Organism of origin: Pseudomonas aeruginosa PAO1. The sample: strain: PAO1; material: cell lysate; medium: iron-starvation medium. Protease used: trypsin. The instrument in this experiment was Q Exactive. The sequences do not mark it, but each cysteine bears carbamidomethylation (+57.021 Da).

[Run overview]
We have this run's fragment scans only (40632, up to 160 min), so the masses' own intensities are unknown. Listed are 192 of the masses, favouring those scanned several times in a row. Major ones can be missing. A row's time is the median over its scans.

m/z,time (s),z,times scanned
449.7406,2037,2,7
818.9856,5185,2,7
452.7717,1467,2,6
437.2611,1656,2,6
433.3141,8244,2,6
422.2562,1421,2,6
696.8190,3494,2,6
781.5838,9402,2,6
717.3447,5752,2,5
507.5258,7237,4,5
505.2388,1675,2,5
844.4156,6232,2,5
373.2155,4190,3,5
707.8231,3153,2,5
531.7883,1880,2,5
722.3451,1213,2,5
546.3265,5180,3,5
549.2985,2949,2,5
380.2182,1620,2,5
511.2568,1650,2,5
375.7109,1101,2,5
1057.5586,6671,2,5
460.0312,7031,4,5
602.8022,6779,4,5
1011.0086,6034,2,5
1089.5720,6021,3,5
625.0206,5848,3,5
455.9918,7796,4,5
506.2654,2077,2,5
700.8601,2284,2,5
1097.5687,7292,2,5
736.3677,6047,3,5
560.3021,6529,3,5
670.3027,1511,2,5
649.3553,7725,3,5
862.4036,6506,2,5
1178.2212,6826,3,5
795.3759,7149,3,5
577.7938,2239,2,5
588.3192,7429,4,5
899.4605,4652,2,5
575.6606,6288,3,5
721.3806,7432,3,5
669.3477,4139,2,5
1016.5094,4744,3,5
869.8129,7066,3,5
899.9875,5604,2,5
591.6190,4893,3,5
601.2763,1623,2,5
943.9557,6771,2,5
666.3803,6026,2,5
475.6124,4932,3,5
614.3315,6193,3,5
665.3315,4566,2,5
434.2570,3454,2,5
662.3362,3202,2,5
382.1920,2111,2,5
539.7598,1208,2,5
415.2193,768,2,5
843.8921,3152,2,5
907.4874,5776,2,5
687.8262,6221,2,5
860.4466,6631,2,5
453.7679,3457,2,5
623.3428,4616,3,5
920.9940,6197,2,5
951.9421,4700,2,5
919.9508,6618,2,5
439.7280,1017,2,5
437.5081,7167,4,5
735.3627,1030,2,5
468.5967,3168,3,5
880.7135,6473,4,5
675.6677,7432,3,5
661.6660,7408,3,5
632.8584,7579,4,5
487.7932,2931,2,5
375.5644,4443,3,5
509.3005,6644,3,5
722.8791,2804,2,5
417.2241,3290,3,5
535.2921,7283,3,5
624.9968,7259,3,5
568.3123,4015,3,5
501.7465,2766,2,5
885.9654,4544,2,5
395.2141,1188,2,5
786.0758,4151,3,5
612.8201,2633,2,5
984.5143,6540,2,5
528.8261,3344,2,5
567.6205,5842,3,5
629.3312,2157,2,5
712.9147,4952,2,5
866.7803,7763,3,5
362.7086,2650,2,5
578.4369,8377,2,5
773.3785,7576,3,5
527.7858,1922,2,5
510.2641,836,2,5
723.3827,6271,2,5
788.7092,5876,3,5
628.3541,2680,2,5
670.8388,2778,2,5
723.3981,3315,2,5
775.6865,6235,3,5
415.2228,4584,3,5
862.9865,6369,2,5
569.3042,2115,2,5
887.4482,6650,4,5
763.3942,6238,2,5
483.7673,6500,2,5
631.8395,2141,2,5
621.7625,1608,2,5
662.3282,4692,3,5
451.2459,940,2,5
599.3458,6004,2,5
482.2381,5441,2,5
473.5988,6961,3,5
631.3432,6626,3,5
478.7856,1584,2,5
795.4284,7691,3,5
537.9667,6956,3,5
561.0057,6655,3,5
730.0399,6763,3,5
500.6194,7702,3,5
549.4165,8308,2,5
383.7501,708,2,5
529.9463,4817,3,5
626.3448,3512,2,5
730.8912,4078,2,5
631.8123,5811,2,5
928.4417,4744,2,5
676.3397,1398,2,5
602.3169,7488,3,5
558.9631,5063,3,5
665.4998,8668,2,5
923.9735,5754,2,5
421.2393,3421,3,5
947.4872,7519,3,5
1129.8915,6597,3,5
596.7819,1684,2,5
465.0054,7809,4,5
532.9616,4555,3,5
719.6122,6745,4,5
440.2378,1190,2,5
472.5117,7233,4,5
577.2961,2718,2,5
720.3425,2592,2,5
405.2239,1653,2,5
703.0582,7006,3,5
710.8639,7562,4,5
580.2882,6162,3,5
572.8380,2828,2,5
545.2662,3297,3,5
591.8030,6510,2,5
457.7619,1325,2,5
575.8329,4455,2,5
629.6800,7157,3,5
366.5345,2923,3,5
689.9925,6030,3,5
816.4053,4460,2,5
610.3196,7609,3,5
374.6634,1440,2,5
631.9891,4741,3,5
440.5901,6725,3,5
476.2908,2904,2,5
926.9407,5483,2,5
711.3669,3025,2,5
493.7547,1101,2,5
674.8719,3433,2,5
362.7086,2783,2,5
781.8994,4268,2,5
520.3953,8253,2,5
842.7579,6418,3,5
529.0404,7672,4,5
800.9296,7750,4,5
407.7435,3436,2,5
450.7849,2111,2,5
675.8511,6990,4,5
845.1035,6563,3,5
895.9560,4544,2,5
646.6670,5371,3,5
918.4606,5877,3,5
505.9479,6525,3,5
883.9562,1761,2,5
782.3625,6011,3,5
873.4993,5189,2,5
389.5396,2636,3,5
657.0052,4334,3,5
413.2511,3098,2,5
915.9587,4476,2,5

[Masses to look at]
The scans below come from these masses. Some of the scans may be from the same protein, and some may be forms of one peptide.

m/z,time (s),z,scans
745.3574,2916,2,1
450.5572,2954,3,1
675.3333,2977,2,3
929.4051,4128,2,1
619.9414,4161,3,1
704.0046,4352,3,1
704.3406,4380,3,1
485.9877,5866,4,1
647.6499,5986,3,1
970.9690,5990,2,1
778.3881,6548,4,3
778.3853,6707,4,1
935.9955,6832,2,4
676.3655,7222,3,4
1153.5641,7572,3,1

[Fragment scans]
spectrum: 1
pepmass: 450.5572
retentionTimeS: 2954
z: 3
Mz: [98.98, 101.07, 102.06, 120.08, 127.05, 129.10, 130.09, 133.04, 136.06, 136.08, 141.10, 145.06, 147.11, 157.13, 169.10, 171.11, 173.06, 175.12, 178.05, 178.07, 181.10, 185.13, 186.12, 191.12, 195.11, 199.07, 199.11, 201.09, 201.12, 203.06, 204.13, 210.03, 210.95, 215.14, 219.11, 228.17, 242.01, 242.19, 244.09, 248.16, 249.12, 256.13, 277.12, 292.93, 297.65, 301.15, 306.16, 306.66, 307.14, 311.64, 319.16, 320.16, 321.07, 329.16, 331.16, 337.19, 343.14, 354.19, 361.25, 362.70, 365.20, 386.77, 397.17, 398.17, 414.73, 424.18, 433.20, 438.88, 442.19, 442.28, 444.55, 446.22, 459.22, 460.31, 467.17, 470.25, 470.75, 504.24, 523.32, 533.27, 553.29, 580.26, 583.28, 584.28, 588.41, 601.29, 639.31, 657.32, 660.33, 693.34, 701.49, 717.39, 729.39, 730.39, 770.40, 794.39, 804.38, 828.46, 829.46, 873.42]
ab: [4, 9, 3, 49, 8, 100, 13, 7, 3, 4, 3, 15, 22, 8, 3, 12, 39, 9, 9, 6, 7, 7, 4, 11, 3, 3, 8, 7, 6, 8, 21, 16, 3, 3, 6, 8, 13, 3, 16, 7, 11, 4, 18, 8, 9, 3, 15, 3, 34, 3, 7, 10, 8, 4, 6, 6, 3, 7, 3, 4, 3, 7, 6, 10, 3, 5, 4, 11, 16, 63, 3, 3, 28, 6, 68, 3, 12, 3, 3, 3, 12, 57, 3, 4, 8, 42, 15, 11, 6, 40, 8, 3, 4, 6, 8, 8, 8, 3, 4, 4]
Shortlist:
- KSDQPTLICCK	confident
Peaks accounted for: imm Q 101.07 | y1-H2O 129.10 | y1-NH3 130.09 | imm C(cam) 133.04 | y1 147.11 | b2-NH3 199.11 | y2 307.14 | b6-H2O^2 320.16 | b6^2 329.16 | b3 331.16 | b4-NH3 442.19 | precursor-H2O^3 444.55 | y7^2 446.22 | b4 459.22 | y3 467.17 | y4 580.26 | b6-H2O 639.31 | b6 657.32 | y5 693.34 | b7 770.40 | y6 794.39

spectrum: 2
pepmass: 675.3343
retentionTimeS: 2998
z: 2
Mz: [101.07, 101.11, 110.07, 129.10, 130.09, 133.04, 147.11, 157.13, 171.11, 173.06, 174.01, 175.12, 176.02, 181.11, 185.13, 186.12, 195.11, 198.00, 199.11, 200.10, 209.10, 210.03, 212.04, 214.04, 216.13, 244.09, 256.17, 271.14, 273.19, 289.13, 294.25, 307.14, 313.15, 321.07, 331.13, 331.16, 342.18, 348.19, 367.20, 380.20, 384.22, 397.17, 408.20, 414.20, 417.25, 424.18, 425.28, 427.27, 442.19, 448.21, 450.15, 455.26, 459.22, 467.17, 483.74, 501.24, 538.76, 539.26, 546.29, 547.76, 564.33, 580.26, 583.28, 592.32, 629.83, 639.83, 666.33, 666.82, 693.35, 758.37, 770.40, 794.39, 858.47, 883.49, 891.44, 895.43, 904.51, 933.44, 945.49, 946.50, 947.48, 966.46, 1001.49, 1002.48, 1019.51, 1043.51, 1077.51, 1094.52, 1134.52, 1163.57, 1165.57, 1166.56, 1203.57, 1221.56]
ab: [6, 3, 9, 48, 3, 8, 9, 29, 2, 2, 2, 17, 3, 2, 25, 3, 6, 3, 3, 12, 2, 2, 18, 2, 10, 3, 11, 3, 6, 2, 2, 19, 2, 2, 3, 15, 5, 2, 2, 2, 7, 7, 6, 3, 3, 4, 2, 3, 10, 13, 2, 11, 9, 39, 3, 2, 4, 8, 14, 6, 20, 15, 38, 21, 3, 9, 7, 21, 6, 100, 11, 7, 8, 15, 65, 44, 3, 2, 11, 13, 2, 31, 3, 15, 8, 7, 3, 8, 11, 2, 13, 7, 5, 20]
The same neutral mass as scan 1, at another charge. Shared peaks include scan 1's b4, b7, y1, y2, y3, y4, y5 and y6.
Shortlist:
- KSDQPTLICCK	confident
Peaks accounted for: imm Q 101.07 | a1 101.11 | y1-H2O 129.10 | y1-NH3 130.09 | imm C(cam) 133.04 | y1 147.11 | b2-NH3 199.11 | b2 216.13 | y2-H2O 289.13 | y2 307.14 | b3-H2O 313.15 | SDQ internal 331.13 | b3 331.16 | PTLI internal 425.28 | b4-NH3 442.19 | y3-NH3 450.15 | b4 459.22 | y3 467.17 | y4 580.26 | precursor-H2O^2 666.33 | precursor-NH3^2 666.82 | y5 693.35 | b7 770.40 | y6 794.39 | b8 883.49 | y7 891.44 | y8-H2O 1001.49 | y8-NH3 1002.48 | y8 1019.51 | b9 1043.51 | y10 1221.56
Likely also present: AIAQAHPDELER/2 at m/z 675.35, with y1 175.12 | b2 185.13 | b3 256.17 | b4 384.22 | y3 417.25 | b5 455.26 | y4 546.29 | b6 592.32 | y6 758.37 | y7 895.43 | b9 933.44 | y8 966.46 | y9 1094.52

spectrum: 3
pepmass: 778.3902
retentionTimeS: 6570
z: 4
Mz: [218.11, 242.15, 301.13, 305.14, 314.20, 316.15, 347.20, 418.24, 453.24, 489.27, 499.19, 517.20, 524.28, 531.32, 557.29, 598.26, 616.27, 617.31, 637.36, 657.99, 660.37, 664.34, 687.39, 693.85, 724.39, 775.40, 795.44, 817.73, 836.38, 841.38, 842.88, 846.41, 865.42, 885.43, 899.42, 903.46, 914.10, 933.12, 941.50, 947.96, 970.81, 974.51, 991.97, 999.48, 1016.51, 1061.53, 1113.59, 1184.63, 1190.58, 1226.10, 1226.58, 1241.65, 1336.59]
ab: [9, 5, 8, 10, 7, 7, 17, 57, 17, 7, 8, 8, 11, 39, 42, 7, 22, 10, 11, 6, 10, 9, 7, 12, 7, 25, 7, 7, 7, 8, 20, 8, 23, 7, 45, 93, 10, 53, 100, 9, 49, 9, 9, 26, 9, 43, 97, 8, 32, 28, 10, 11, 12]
Shortlist:
- TVIGFGSPNKQGKEECHGAPLGADEIAATR	probable
Peaks accounted for: LGA internal 242.15 | b3 314.20 | y3 347.20 | y4 418.24 | y5 531.32 | y11^2 557.29 | y6 660.37 | y7 775.40 | b24^3 817.73 | y8 846.41 | y9-H2O 885.43 | y9 903.46 | y26^3 914.10 | y27^3 933.12 | y28^3 970.81 | b19^2 999.48 | y11 1113.59 | y12 1184.63 | b24^2 1226.10 | y13 1241.65

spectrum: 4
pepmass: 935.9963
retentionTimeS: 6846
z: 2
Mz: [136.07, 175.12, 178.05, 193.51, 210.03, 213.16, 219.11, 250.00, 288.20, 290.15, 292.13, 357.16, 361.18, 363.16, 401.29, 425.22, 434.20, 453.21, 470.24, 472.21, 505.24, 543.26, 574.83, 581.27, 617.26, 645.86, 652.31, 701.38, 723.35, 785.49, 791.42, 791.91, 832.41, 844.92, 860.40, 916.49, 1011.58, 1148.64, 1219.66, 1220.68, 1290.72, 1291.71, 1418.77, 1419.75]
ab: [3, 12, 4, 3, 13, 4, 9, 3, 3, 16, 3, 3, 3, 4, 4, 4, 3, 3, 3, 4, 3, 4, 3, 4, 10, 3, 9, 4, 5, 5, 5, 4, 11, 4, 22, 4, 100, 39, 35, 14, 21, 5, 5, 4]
Shortlist:
- FAAYQAAHPELAAELLR	confident
Peaks accounted for: imm Y 136.07 | y1 175.12 | b2 219.11 | y2 288.20 | b3 290.15 | YQ internal 292.13 | AYQ internal 363.16 | y3 401.29 | a4 425.22 | AAYQ internal 434.20 | b4 453.21 | y10^2 574.83 | b5 581.27 | y12^2 645.86 | b6 652.31 | y13-NH3^2 701.38 | b7 723.35 | y7 785.49 | y14^2 791.42 | a8 832.41 | b8 860.40 | y9 1011.58 | y10 1148.64 | y11 1219.66 | y12 1290.72 | y13 1418.77

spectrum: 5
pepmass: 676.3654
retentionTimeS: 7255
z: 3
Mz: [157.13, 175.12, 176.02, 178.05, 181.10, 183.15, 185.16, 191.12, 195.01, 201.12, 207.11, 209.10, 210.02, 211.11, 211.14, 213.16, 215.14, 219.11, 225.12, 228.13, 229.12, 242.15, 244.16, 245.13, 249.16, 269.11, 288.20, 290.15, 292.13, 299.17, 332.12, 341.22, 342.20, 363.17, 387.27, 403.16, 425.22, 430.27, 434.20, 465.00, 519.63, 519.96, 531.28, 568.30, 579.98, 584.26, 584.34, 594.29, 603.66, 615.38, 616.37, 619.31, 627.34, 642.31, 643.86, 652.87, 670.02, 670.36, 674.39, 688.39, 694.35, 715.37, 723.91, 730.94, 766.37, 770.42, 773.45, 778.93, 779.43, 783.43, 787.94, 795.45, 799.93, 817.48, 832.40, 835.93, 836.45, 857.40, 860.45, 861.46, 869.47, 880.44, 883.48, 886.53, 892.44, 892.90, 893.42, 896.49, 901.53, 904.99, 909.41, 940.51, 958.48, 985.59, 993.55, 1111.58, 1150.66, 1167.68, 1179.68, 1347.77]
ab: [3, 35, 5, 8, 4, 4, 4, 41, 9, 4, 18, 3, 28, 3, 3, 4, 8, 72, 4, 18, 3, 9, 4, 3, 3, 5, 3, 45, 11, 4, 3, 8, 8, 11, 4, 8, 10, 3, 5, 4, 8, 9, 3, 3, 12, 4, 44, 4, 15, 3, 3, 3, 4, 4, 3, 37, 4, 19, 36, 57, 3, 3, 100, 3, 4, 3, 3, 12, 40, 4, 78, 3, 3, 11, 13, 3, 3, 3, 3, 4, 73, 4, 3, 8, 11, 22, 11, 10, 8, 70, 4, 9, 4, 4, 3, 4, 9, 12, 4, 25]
Compared with scan 4, the neutral mass is about 156.10 Da heavier. The peaks in common include scan 4's b2, b3 and y1. Moved by the same mass, divided by the ion's charge: scan 4's y9 to 1167.68 (y10 here), y10^2 to 652.87 (y11^2 here), y12^2 to 723.91 (y13^2 here), y14^2 to 869.47 (y15^2 here).
Shortlist:
- FAAYQAAHPELAAELLRR	confident
Peaks accounted for: y1 175.12 | a2 191.12 | AH internal 209.10 | b2 219.11 | b3 290.15 | YQ internal 292.13 | AAYQ internal 434.20 | y15^3 579.98 | y10^2 584.34 | y16^3 603.66 | y17^3 627.34 | y11-H2O^2 643.86 | y11^2 652.87 | precursor-H2O^3 670.36 | y12^2 688.39 | y13^2 723.91 | y14-H2O^2 778.93 | y14-NH3^2 779.43 | y14^2 787.94 | y15^2 869.47 | y16^2 904.99 | y17^2 940.51 | y10-NH3 1150.66 | y10 1167.68

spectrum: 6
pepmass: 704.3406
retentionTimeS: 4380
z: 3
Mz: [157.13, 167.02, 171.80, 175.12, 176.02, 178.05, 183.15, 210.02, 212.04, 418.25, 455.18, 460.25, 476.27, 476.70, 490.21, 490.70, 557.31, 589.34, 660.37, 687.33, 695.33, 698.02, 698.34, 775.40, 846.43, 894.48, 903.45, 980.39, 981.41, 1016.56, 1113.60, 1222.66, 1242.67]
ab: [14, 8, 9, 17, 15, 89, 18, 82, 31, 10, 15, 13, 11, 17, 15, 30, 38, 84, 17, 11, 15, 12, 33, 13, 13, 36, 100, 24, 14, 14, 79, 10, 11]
Shortlist:
- QGKEECHGAPLGADEIAATR as its M+1 isotope	probable
Peaks accounted for: y1 175.12 | y4 418.25 | b8-NH3^2 455.18 | b9-H2O^2 490.21 | b9-NH3^2 490.70 | y11^2 557.31 | y6 660.37 | precursor-H2O^3 698.02 | precursor-NH3^3 698.34 | y7 775.40 | y8 846.43 | y9 903.45 | b9-NH3 980.39 | y11 1113.60

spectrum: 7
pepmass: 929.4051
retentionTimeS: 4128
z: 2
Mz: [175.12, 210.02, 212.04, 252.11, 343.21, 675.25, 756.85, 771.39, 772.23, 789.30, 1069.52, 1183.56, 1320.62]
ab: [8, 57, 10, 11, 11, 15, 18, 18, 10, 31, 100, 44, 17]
Shortlist:
- DYMQHNPSNPQWANR	probable
Peaks accounted for: y1 175.12 | HN internal 252.11 | b5 675.25 | y6 771.39 | b6 789.30 | y9 1069.52 | y10 1183.56 | y11 1320.62

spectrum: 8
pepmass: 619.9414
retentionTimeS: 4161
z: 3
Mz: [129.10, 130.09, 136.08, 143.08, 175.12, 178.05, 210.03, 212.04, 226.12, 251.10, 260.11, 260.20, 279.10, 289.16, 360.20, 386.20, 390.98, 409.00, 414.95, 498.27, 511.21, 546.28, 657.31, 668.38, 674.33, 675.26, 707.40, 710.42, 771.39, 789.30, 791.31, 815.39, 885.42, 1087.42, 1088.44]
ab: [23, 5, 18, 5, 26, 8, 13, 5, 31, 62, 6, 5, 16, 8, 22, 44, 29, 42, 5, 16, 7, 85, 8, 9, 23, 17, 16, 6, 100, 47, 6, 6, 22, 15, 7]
The same neutral mass as scan 7, in a different charge state. The peaks in common include scan 7's b5, b6, y1 and y6.
Shortlist:
- DYMQHNPSNPQWANR	confident
Peaks accounted for: imm Y 136.08 | y1 175.12 | PQ internal 226.12 | a2 251.10 | MQ internal 260.11 | b2 279.10 | y2 289.16 | y3 360.20 | y6^2 386.20 | MQHN internal 511.21 | y4 546.28 | y5-NH3 657.31 | y5 674.33 | b5 675.26 | y6 771.39 | b6 789.30 | y7 885.42 | b9 1087.42

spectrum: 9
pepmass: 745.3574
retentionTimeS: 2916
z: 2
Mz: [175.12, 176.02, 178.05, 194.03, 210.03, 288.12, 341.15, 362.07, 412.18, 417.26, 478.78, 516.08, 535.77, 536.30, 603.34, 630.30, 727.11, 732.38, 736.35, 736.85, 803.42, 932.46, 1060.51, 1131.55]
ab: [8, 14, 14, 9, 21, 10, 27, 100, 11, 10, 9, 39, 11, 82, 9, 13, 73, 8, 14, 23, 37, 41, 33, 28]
Shortlist:
- ETGAAQEAEWNKR	confident
Peaks accounted for: y1 175.12 | b3 288.12 | b4-H2O 341.15 | b5-H2O 412.18 | y3 417.26 | y4 603.34 | y11^2 630.30 | y5 732.38 | precursor-H2O^2 736.35 | precursor-NH3^2 736.85 | y6 803.42 | y7 932.46 | y8 1060.51 | y9 1131.55

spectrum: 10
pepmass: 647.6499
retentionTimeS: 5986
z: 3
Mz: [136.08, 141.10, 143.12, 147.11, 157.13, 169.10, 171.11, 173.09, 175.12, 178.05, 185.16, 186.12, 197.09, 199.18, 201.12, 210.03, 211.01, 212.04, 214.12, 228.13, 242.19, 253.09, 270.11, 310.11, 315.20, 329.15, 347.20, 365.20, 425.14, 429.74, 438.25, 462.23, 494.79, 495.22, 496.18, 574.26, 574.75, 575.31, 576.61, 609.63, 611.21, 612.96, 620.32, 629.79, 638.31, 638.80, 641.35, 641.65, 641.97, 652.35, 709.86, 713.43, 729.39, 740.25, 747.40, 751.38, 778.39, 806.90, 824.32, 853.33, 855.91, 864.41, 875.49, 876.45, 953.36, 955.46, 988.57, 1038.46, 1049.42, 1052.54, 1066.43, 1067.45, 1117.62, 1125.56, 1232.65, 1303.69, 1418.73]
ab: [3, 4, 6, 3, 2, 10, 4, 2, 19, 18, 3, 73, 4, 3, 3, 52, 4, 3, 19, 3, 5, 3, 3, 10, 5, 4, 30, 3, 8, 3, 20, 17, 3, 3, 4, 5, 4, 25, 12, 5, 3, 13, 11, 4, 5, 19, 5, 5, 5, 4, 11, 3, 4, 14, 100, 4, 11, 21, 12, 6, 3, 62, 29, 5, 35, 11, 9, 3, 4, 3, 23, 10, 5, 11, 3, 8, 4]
Shortlist:
- NVDGHDADEIKTAIDTAR	confident
Peaks accounted for: TA internal 173.09 | y1 175.12 | a2 186.12 | b2-NH3 197.09 | b2 214.12 | IK internal 242.19 | DGH internal 310.11 | b3 329.15 | y3 347.20 | y7-H2O^2 365.20 | DGHD internal 425.14 | y8-NH3^2 429.74 | y8^2 438.25 | y4 462.23 | y9^2 494.79 | y5 575.31 | y16^3 576.61 | y17^3 609.63 | precursor-H2O^3 641.65 | precursor-NH3^3 641.97 | y12^2 652.35 | y13^2 709.86 | y7-H2O 729.39 | y7 747.40 | y14^2 778.39 | y15^2 806.90 | b8 824.32 | y16-NH3^2 855.91 | y16^2 864.41 | y8 875.49 | b9 953.36 | y9 988.57 | b10-NH3 1049.42 | b10 1066.43 | y10 1117.62 | y11 1232.65 | y12 1303.69 | y13 1418.73

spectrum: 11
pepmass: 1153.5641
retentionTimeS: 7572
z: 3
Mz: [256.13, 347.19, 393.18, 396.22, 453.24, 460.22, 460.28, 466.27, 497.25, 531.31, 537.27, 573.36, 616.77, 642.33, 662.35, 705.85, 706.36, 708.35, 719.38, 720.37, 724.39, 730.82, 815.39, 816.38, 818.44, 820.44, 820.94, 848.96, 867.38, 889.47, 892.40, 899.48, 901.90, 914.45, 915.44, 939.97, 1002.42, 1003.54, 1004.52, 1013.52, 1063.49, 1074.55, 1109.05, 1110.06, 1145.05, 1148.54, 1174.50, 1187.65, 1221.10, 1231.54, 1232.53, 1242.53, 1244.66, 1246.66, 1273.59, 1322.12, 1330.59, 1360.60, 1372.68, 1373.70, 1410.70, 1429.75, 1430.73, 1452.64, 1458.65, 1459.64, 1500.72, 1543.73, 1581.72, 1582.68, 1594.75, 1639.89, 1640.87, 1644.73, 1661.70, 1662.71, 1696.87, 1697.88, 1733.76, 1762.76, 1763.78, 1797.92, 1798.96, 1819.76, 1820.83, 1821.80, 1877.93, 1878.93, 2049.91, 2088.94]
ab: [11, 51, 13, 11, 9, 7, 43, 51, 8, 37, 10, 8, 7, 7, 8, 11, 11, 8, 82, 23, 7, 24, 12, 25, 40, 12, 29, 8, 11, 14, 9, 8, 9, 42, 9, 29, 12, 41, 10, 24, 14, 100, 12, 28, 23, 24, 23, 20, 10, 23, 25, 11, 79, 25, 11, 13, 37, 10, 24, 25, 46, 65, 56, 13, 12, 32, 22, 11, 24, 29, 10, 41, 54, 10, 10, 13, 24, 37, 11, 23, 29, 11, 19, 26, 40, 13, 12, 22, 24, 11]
Shortlist:
- TPGHPEYGYTAGVETTTGPLGQGIANAVGMALAEK	confident
Peaks accounted for: b3 256.13 | y3 347.19 | b4 393.18 | PLGQ internal 396.22 | PLGQG internal 453.24 | y4 460.28 | y5 531.31 | y6 662.35 | y7 719.38 | y8 818.44 | y17^2 820.44 | y18^2 848.96 | y9 889.47 | y19^2 899.48 | b9 1002.42 | y10 1003.54 | y11 1074.55 | b11 1174.50 | y12 1187.65 | b12 1231.54 | y13 1244.66 | b13 1330.59 | y15 1429.75 | b14 1459.64 | y17 1639.89 | b17 1762.76 | y19 1797.92

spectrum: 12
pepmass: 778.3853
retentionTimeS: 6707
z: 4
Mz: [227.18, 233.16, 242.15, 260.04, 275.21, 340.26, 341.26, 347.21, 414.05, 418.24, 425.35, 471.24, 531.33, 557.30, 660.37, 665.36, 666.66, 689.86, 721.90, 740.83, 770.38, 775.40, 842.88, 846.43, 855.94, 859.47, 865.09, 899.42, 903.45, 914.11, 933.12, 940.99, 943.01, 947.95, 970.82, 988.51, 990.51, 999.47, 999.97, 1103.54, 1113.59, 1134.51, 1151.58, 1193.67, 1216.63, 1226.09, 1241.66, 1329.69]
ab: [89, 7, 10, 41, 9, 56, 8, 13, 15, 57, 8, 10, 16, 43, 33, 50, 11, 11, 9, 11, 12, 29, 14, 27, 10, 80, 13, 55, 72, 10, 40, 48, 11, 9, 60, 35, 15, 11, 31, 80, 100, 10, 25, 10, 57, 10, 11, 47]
Same precursor as scan 3, but 2 min later. Shared peaks include scan 3's y8, y9, y11, y11^2, y13, y26^3, y27^3 and y28^3.
Shortlist:
- TVIGFGSPNKQGKEECHGAPLGADEIAATR	probable
Peaks accounted for: LGA internal 242.15 | y3 347.21 | y4 418.24 | y5 531.33 | y11^2 557.30 | y6 660.37 | b19^3 666.66 | y14^2 689.86 | y7 775.40 | y8 846.43 | y25^3 865.09 | y9 903.45 | y26^3 914.11 | y27^3 933.12 | y28^3 970.82 | b19^2 999.47 | y11 1113.59 | b24^2 1226.09 | y13 1241.66

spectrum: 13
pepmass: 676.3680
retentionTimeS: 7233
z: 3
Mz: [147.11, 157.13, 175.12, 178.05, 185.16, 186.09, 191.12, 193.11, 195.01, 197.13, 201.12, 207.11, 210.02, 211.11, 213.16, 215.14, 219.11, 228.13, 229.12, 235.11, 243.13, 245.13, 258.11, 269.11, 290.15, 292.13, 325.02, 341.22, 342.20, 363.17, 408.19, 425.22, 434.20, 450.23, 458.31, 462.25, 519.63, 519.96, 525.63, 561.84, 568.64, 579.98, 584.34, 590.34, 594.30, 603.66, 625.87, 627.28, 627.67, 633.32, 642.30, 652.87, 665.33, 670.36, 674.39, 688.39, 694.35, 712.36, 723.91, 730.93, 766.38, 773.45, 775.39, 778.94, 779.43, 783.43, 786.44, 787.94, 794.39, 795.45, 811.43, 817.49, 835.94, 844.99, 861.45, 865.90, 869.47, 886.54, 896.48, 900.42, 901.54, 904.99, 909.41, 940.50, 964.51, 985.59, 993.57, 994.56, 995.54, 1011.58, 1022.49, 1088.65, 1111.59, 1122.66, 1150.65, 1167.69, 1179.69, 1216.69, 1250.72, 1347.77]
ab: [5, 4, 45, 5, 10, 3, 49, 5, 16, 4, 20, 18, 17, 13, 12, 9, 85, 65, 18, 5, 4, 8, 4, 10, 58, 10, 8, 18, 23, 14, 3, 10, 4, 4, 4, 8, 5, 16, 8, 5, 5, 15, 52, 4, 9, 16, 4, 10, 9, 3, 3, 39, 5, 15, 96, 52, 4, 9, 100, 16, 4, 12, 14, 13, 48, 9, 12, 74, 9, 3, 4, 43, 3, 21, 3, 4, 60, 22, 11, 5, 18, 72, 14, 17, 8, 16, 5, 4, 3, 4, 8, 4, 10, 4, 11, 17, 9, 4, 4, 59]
The same precursor as scan 5 and at about the same time. Recurring here: scan 5's y12^2, y13^2, y14^2, y15^2, y15^3, y16^2, y16^3 and y17^2.
Shortlist:
- FAAYQAAHPELAAELLRR	confident
Peaks accounted for: y1 175.12 | a2 191.12 | AY-CO internal 207.11 | EL-CO internal 215.14 | b2 219.11 | AY internal 235.11 | EL internal 243.13 | b3 290.15 | YQ internal 292.13 | AAYQ internal 434.20 | y15^3 579.98 | y10^2 584.34 | y16^3 603.66 | y11^2 652.87 | precursor-H2O^3 670.36 | y12^2 688.39 | y13^2 723.91 | y14-H2O^2 778.94 | y14-NH3^2 779.43 | y14^2 787.94 | y15^2 869.47 | y16-NH3^2 896.48 | y16^2 904.99 | y17^2 940.50 | y10-NH3 1150.65 | y10 1167.69

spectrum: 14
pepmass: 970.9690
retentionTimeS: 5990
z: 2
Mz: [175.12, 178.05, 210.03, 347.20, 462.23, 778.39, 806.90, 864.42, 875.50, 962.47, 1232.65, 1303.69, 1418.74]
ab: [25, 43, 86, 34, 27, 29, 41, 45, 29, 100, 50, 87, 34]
The same neutral mass as scan 10, at another charge and at about the same time. The peaks in common include that scan's y3, y4, y8, y11, y12, y14^2, y15^2 and y16^2.
Shortlist:
- NVDGHDADEIKTAIDTAR	confident
Peaks accounted for: y1 175.12 | y3 347.20 | y4 462.23 | y14^2 778.39 | y15^2 806.90 | y16^2 864.42 | y8 875.50 | precursor-NH3^2 962.47 | y11 1232.65 | y12 1303.69

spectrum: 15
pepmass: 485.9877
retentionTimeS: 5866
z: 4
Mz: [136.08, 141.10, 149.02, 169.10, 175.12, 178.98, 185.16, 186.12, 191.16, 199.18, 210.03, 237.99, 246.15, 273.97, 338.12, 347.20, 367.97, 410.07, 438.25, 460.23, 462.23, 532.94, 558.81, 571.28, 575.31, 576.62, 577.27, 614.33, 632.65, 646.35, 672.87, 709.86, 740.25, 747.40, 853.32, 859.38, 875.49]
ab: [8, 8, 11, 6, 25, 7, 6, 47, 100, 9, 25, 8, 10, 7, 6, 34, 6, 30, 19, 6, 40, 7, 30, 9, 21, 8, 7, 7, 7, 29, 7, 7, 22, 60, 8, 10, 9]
The same neutral mass as scan 14, at another charge, but 2 min earlier. Recurring here: scan 14's y1, y3, y4 and y8.
Shortlist:
- NVDGHDADEIKTAIDTAR	confident
Peaks accounted for: y1 175.12 | a2 186.12 | y2 246.15 | y3 347.20 | y8^2 438.25 | y4 462.23 | y5 575.31 | y16^3 576.62 | y6 646.35 | y13^2 709.86 | y7 747.40 | y8 875.49

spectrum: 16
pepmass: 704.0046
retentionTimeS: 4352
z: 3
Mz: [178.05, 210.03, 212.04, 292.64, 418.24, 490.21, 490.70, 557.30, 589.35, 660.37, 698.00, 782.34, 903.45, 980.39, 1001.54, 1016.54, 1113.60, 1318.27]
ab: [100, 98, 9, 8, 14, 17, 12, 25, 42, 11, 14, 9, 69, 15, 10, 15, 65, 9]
Compared with scan 12, this peptide measures about 1000.52 Da lighter. Shared peaks include scan 12's y4, y6, y9, y11 and y11^2.
Shortlist:
- QGKEECHGAPLGADEIAATR	probable
Peaks accounted for: y4 418.24 | b9-H2O^2 490.21 | b9-NH3^2 490.70 | y11^2 557.30 | y6 660.37 | precursor-H2O^3 698.00 | y9 903.45 | b9-NH3 980.39 | y10 1016.54 | y11 1113.60

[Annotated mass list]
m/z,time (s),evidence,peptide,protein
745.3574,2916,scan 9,ETGAAQEAEWNKR,tktA
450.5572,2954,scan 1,KSDQPTLICCK,tktA
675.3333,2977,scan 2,KSDQPTLICCK,tktA
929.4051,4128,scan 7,DYMQHNPSNPQWANR,tktA
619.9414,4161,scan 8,DYMQHNPSNPQWANR,tktA
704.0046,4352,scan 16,QGKEECHGAPLGADEIAATR,tktA
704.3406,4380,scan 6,QGKEECHGAPLGADEIAATR as its M+1 isotope,tktA
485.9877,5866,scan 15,NVDGHDADEIKTAIDTAR,tktA
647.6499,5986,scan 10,NVDGHDADEIKTAIDTAR,tktA
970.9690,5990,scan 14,NVDGHDADEIKTAIDTAR,tktA
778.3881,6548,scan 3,TVIGFGSPNKQGKEECHGAPLGADEIAATR,tktA
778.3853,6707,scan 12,TVIGFGSPNKQGKEECHGAPLGADEIAATR,tktA
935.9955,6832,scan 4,FAAYQAAHPELAAELLR,tktA
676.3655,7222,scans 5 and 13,FAAYQAAHPELAAELLRR,tktA
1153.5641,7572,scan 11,TPGHPEYGYTAGVETTTGPLGQGIANAVGMALAEK,tktA

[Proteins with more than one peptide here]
- Scans 1, 2, 3, 4, 5, 6, 7, 8, 9, 10, 11, 12, 13, 14, 15 and 16: 9 peptides of Transketolase (tktA, Q9I5Y8). These scans cover residues 43-57, 97-131, 215-273 and 297-327 of its 665 residues.